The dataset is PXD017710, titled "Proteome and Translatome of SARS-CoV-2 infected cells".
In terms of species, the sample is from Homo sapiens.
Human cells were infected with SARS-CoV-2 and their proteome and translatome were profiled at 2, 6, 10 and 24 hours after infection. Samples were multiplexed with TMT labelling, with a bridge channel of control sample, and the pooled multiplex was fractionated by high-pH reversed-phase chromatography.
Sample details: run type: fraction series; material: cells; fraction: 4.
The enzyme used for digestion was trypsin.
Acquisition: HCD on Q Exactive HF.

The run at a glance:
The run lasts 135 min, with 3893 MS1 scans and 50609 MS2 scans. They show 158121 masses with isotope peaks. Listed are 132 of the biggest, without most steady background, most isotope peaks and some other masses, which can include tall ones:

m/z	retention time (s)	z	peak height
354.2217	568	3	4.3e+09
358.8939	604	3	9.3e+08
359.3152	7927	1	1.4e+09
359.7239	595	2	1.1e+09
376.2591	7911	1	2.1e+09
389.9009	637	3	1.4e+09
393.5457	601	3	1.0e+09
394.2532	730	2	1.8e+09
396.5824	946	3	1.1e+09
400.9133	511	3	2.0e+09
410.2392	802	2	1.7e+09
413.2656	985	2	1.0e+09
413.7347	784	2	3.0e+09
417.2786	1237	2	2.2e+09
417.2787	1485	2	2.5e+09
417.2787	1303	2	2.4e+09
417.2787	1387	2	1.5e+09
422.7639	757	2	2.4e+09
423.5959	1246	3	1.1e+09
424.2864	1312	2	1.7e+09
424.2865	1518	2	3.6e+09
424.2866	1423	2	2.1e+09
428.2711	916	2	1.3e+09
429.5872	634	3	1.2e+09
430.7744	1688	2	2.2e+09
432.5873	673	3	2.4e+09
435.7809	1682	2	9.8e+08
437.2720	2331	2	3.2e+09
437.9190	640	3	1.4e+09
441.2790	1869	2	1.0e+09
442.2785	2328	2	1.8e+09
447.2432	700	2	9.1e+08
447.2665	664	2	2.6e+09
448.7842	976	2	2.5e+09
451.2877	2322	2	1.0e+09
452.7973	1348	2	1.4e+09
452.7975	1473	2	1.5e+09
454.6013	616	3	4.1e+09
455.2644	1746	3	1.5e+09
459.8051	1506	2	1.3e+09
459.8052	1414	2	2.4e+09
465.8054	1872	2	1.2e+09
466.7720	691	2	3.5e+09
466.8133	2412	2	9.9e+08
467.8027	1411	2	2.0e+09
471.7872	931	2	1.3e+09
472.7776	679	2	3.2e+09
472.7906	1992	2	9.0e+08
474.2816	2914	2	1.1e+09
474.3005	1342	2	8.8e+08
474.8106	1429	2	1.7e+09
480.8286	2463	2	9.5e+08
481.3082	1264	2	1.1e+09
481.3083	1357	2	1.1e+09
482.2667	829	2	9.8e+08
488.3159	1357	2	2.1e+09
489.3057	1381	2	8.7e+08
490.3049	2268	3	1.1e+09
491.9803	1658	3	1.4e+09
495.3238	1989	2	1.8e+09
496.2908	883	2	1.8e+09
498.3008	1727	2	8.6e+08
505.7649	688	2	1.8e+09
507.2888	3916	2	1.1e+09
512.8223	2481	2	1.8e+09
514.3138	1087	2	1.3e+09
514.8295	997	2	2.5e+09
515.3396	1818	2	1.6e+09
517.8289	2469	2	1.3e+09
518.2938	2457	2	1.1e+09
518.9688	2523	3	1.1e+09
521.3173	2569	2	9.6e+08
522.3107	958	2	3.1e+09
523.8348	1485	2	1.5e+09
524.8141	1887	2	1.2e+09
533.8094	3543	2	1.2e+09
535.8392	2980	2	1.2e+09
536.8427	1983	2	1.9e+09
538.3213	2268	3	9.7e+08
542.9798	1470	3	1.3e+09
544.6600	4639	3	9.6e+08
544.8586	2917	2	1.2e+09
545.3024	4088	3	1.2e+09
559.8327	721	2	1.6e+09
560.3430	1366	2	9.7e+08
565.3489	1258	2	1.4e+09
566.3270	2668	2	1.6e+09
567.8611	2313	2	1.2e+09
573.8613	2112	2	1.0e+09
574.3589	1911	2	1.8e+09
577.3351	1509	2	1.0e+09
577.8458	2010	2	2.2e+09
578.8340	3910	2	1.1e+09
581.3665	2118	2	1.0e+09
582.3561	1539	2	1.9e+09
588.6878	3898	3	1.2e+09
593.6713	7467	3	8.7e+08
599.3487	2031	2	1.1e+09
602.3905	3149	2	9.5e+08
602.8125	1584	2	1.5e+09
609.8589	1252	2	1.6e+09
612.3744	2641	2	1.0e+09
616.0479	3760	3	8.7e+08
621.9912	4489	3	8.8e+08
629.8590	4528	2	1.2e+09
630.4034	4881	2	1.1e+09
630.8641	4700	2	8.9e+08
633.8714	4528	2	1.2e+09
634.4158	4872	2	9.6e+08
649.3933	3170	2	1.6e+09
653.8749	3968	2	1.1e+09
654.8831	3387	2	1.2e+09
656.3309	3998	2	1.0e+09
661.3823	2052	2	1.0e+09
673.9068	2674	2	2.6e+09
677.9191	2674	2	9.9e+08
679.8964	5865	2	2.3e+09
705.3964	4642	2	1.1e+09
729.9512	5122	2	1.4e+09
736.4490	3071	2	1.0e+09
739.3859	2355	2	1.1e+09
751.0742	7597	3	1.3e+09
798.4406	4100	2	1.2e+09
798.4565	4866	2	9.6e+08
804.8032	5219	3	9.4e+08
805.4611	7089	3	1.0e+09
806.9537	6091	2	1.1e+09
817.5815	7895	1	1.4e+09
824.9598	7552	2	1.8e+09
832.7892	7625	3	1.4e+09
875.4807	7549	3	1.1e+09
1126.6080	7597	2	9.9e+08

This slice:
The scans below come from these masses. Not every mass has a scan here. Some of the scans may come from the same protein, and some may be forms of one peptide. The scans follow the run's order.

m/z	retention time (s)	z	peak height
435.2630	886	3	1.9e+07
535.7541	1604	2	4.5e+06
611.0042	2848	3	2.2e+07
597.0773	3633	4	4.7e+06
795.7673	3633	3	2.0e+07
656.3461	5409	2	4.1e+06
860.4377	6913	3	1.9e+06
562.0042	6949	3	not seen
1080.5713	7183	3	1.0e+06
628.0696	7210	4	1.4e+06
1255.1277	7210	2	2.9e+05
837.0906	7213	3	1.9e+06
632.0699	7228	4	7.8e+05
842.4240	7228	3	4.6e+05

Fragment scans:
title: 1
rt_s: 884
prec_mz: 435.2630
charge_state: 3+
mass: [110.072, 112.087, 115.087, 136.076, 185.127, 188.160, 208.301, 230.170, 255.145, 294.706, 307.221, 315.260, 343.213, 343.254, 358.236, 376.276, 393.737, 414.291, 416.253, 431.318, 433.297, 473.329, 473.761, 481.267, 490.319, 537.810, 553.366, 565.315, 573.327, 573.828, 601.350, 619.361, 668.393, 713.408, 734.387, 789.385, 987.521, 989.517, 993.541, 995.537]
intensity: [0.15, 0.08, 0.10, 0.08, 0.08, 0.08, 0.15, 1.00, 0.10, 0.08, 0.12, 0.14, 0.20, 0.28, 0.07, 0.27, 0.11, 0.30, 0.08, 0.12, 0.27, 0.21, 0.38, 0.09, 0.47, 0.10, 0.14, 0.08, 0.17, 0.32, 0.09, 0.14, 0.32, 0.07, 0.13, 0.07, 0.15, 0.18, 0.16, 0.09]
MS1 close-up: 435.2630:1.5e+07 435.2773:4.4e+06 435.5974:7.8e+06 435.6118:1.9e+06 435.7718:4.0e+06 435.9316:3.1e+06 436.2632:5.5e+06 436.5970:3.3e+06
Peptide matches: {"[TMT6plex]-IARDEGGK[TMT6plex]": "near certain, 99%"}
Fragment ions: R-NH3 immonium 112.087, intact tag 230.170, a1 315.260, b4++ 343.213, b1 343.254, y1 376.276, b2 414.291, y2 433.297, y7++ 481.267, y3 490.319, b3-NH3 553.366, y4-H2O 601.350, y4 619.361, b4-NH3 668.393, y5 734.387

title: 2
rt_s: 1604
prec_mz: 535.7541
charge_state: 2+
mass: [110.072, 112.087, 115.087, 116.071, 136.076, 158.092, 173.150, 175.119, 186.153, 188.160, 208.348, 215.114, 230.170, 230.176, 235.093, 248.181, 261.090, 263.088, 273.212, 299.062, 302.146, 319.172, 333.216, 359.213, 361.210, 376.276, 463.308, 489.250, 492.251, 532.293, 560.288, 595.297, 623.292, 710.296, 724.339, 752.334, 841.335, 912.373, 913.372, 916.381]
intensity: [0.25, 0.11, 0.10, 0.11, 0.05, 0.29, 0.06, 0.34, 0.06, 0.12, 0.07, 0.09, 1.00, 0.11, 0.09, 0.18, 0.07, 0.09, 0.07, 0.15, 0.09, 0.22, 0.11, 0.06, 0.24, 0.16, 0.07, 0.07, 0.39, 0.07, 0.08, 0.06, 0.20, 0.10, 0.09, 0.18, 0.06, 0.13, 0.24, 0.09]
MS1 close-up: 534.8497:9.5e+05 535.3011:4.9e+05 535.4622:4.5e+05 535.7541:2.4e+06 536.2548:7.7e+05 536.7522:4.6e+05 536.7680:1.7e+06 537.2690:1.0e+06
Peptide matches: {"[TMT6plex]-MMMQ[Deamidated]SGR": "near certain, 98%"}
Fragment ions: R-NH3 immonium 112.087, y1-NH3 158.092, y1 175.119, y2-NH3 215.114, intact tag 230.170, y3-NH3 302.146, y3 319.172, a1 333.216, b1 361.210, b2 492.251, a3 595.297, b3 623.292, y6 710.296, a4 724.339, b4 752.334

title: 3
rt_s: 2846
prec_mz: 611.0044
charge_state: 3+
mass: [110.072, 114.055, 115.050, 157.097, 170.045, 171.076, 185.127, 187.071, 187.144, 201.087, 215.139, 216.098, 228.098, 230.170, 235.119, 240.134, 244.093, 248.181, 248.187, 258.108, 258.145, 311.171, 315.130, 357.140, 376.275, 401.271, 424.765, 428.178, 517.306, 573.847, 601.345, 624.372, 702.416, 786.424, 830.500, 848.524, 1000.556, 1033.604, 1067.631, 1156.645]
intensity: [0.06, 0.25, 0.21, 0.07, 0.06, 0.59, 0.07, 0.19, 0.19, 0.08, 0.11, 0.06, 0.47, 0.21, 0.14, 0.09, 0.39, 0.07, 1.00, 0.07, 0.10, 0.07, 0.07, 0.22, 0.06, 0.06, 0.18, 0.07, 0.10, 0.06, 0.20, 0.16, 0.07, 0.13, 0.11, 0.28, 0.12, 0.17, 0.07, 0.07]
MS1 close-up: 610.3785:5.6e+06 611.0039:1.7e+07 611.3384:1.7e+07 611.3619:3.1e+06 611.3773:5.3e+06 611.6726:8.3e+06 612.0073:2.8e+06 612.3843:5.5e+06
Peptide matches: unidentified

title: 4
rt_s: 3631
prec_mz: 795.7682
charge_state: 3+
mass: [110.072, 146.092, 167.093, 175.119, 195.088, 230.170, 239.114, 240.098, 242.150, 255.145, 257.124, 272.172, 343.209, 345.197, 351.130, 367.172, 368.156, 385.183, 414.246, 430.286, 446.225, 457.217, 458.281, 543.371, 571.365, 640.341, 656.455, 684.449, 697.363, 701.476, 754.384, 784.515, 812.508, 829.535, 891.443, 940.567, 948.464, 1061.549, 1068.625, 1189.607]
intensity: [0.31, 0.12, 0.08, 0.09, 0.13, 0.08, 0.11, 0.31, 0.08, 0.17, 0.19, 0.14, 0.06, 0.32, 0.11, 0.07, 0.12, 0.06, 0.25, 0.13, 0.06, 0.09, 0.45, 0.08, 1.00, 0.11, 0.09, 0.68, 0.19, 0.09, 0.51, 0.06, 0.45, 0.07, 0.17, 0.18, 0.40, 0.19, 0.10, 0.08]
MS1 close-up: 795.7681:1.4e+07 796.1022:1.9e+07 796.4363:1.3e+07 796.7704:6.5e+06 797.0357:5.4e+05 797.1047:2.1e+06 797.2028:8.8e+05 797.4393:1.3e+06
Peptide matches: {"[TMT6plex]-DILLQQQQQLGHGGPEAAPR": "near certain, 99%"}
Fragment ions: H immonium 110.072, int GH-CO 167.093, y1 175.119, int GH 195.088, intact tag 230.170, int LQ 242.150, y2-NH3 255.145, int QQ 257.124, y2 272.172, y3 343.209, b1 345.197, int QQQ 385.183, y4 414.246, a2 430.286, y9++ 446.225, b2 458.281, a3 543.371, b3 571.365, y6 640.341, a4 656.455, b4 684.449, y7 697.363, y8 754.384, a5 784.515, b5 812.508, y9 891.443, b6 940.567, y10 948.464, y11 1061.549, b7 1068.625, y12 1189.607

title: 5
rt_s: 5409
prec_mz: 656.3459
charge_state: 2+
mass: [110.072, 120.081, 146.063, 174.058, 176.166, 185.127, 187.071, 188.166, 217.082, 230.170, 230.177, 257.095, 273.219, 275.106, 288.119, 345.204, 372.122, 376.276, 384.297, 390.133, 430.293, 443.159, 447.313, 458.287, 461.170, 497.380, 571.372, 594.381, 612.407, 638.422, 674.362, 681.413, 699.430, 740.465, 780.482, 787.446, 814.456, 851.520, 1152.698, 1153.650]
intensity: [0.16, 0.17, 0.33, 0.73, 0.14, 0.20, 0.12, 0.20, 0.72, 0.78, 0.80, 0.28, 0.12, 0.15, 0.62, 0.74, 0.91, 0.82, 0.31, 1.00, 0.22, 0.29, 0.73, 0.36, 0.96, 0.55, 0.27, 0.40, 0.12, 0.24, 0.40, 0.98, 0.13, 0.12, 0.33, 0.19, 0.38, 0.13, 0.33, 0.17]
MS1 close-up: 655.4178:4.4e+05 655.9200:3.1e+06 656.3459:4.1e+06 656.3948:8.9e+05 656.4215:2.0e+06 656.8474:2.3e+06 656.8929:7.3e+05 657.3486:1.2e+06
Peptide matches: {"[Acetyl]-MTDAAVSFAK[TMT6plex]": "near certain, 99%"}
Fragment ions: F immonium 120.081, a1 146.063, b1 174.058, int DA 187.071, int TD 217.082, intact tag 230.170, b2-H2O 257.095, b2 275.106, int TDA 288.119, b3-H2O 372.122, y1 376.276, b3 390.133, b4-H2O 443.159, y2 447.313, b4 461.170, y3 594.381, y4 681.413, y5 780.482, y6 851.520

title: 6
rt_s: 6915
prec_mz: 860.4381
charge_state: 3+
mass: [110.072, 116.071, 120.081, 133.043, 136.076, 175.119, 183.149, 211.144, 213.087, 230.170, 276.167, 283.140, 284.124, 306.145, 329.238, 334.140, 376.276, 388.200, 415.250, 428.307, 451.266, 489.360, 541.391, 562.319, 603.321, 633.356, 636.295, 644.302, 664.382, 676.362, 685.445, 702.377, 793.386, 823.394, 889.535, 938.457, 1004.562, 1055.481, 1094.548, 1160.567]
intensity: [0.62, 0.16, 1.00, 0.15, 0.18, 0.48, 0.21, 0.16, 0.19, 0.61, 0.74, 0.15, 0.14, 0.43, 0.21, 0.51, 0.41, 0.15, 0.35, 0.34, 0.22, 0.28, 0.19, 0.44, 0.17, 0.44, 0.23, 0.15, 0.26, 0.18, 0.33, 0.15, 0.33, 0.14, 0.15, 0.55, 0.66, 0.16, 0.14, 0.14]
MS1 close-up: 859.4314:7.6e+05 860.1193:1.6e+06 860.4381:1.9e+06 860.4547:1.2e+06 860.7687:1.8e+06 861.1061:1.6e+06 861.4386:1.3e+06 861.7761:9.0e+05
Peptide matches: {"[TMT6plex]-VVISGFGDPLIC[Carbamidomethyl]DNQVSTGDTR": "very likely, 90%"}
Fragment ions: F immonium 120.081, C(cam) immonium 133.043, y1 175.119, intact tag 230.170, y2 276.167, b1 329.238, b2 428.307, b3 541.391, y6 636.295, b5 685.445, b7 889.535, b8 1004.562

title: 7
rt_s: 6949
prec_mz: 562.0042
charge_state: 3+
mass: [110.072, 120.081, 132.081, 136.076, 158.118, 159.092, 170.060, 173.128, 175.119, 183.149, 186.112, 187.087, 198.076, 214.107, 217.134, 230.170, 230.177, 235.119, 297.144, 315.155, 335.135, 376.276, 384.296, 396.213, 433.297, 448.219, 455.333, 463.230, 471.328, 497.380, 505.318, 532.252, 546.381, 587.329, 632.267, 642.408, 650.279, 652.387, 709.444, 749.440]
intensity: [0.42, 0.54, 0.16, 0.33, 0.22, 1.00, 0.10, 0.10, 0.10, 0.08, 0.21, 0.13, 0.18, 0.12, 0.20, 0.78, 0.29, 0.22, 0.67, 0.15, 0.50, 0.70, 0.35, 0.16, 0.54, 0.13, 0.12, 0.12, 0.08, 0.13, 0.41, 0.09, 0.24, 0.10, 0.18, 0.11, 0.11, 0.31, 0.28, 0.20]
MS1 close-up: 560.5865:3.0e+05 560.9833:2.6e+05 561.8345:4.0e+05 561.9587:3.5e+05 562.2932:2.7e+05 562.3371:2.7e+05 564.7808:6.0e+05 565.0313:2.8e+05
Peptide matches: no confident match

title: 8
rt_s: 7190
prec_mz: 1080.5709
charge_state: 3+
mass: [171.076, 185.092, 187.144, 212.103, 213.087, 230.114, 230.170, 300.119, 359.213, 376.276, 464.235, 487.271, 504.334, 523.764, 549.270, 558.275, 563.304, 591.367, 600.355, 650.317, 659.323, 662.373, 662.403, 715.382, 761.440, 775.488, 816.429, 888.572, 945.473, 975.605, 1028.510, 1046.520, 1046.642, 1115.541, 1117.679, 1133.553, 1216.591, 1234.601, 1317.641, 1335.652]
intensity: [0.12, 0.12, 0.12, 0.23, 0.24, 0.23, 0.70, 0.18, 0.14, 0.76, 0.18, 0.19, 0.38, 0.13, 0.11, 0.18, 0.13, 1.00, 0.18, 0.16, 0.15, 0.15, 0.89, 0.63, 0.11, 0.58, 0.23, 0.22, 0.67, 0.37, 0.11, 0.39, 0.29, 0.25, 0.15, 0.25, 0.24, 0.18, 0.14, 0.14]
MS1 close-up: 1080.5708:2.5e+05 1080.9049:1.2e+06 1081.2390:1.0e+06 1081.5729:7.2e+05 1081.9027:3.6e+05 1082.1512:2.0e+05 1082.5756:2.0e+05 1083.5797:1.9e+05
Peptide matches: {"[TMT6plex]-EQLDTETSTTQSETIQTAASLLASQK[TMT6plex]": "near certain, 99%"}
Fragment ions: int TQ-H2O 212.103, int TQ 230.114, intact tag 230.170, b1 359.213, y1 376.276, b2 487.271, y2 504.334, y3 591.367, b3 600.355, y4 662.403, b4 715.382, y5 775.488, b5 816.429, y6 888.572, b6 945.473, y7 975.605, b7-H2O 1028.510, b7 1046.520, y8 1046.642, b8-H2O 1115.541, y9 1117.679, b8 1133.553, b9-H2O 1216.591, b9 1234.601, b10-H2O 1317.641, b10 1335.652

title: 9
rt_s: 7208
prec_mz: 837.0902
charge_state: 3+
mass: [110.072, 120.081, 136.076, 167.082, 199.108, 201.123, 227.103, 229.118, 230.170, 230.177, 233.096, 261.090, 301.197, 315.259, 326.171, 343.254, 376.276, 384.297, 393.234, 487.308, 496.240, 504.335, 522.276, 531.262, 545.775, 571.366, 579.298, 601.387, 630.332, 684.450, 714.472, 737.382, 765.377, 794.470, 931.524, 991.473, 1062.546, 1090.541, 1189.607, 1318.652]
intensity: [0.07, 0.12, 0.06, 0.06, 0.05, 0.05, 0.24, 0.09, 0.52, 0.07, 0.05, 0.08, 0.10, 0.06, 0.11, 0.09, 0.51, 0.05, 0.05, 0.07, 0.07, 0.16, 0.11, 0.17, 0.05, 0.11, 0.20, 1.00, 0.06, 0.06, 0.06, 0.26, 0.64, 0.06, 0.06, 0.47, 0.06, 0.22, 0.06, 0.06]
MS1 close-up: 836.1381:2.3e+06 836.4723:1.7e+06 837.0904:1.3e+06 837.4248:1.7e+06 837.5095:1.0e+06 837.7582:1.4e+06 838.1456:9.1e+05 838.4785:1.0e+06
Peptide matches: {"[TMT6plex]-YEGWPEVVEMEGC[Carbamidomethyl]IPQK[TMT6plex]": "near certain, 99%"}
Fragment ions: Y immonium 136.076, int PE-CO 199.108, int EV-CO 201.123, int PE 227.103, int EV 229.118, intact tag 230.170, int EM-CO 233.096, int EM 261.090, y3++ 301.197, int PEV 326.171, y1 376.276, b1 393.234, y2-NH3 487.308, y2 504.335, b2 522.276, b3 579.298, y3 601.387, y4 714.472, a4 737.382, b4 765.377, y6 931.524, b6 991.473, a7 1062.546, b7 1090.541, b8 1189.607, b9 1318.652

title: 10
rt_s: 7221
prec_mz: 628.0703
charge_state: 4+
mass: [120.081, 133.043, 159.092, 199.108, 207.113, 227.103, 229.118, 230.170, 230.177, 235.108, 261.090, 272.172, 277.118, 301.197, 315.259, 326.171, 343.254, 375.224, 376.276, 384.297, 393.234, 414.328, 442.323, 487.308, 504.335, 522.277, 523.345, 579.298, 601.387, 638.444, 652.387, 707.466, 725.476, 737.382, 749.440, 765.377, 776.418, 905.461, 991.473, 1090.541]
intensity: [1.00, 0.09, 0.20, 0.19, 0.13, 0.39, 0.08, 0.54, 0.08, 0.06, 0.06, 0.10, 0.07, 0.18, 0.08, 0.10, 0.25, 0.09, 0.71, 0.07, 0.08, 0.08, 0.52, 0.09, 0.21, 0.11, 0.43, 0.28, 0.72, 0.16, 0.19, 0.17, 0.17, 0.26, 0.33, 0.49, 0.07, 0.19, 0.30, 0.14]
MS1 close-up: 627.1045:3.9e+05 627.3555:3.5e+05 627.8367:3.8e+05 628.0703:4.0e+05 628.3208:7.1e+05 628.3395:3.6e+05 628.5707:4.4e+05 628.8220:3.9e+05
Same neutral mass as scan 9, at another charge and at about the same time. The peaks in common include scan 9's b3, b4, b6, b7, y1, y2, y3 and y3++.
Peptide matches: {"[TMT6plex]-YEGWPEVVEMEGC[Carbamidomethyl]IPQK[TMT6plex]": "near certain, 99%"}
Fragment ions: C(cam) immonium 133.043, W immonium 159.092, intact tag 230.170, y3++ 301.197, int PEV 326.171, y1 376.276, b1 393.234, y2-NH3 487.308, y2 504.335, b2 522.277, b3 579.298, y3 601.387, a4 737.382, b4 765.377, b6 991.473, b7 1090.541

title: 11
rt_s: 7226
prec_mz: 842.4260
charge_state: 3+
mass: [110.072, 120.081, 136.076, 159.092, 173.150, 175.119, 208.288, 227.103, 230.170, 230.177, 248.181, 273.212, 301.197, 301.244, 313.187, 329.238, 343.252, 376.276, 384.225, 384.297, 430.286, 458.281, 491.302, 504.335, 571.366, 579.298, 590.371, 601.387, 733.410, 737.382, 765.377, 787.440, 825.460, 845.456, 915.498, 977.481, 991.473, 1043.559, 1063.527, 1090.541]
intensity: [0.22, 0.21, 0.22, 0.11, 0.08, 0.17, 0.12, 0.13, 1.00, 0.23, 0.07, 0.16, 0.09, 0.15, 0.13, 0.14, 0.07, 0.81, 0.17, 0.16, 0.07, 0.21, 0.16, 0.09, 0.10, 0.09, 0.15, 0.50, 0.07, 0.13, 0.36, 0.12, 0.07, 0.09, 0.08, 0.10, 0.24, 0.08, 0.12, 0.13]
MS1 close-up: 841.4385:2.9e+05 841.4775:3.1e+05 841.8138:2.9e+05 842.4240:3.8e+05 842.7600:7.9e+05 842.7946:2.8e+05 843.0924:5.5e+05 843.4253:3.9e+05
Compared with scan 10, this peptide measures about 16.00 Da heavier. The peaks in common include scan 10's b3, b4, b6, b7, y1, y2, y3 and y3++.
Peptide matches: {"[TMT6plex]-YEGWPEVVEM[Oxidation]EGC[Carbamidomethyl]IPQK[TMT6plex]": "very likely, 90%"}
Fragment ions: Y immonium 136.076, W immonium 159.092, intact tag 230.170, y3++ 301.197, y1 376.276, y2 504.335, b3 579.298, y3 601.387, a4 737.382, b4 765.377, b6 991.473, b7 1090.541

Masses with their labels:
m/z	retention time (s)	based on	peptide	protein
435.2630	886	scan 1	[TMT6plex]-IARDEGGK[TMT6plex]	SLC25A5
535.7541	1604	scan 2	[TMT6plex]-MMMQ[Deamidated]SGR	SLC25A5 (or a close relative)
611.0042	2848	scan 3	unlabelled	-
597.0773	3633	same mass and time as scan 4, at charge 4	[TMT6plex]-DILLQQQQQLGHGGPEAAPR	IRF2BP2
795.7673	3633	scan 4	[TMT6plex]-DILLQQQQQLGHGGPEAAPR	IRF2BP2
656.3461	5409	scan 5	[Acetyl]-MTDAAVSFAK[TMT6plex]	SLC25A5
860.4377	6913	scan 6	[TMT6plex]-VVISGFGDPLIC[Carbamidomethyl]DNQVSTGDTR	AGRN
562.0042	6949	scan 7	unlabelled	-
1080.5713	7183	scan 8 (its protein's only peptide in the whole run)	[TMT6plex]-EQLDTETSTTQSETIQTAASLLASQK[TMT6plex]	PAPOLA (rests on one peptide)
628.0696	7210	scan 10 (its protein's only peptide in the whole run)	[TMT6plex]-YEGWPEVVEMEGC[Carbamidomethyl]IPQK[TMT6plex]	FAM3C (rests on one peptide)
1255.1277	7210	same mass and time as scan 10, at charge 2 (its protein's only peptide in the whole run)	[TMT6plex]-YEGWPEVVEMEGC[Carbamidomethyl]IPQK[TMT6plex]	FAM3C (rests on one peptide)
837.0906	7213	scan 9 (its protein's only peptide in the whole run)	[TMT6plex]-YEGWPEVVEMEGC[Carbamidomethyl]IPQK[TMT6plex]	FAM3C (rests on one peptide)
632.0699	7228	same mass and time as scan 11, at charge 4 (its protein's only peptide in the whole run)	[TMT6plex]-YEGWPEVVEM[Oxidation]EGC[Carbamidomethyl]IPQK[TMT6plex]	FAM3C (rests on one peptide)
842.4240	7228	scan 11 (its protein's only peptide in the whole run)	[TMT6plex]-YEGWPEVVEM[Oxidation]EGC[Carbamidomethyl]IPQK[TMT6plex]	FAM3C (rests on one peptide)

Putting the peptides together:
- Scans 1, 2 and 5: 3 peptides of ADP/ATP translocase 2 (SLC25A5, P05141). These scans cover residues 1-10, 238-244 and 261-268 of its 298 residues. 1 of the peptides could also come from a close relative.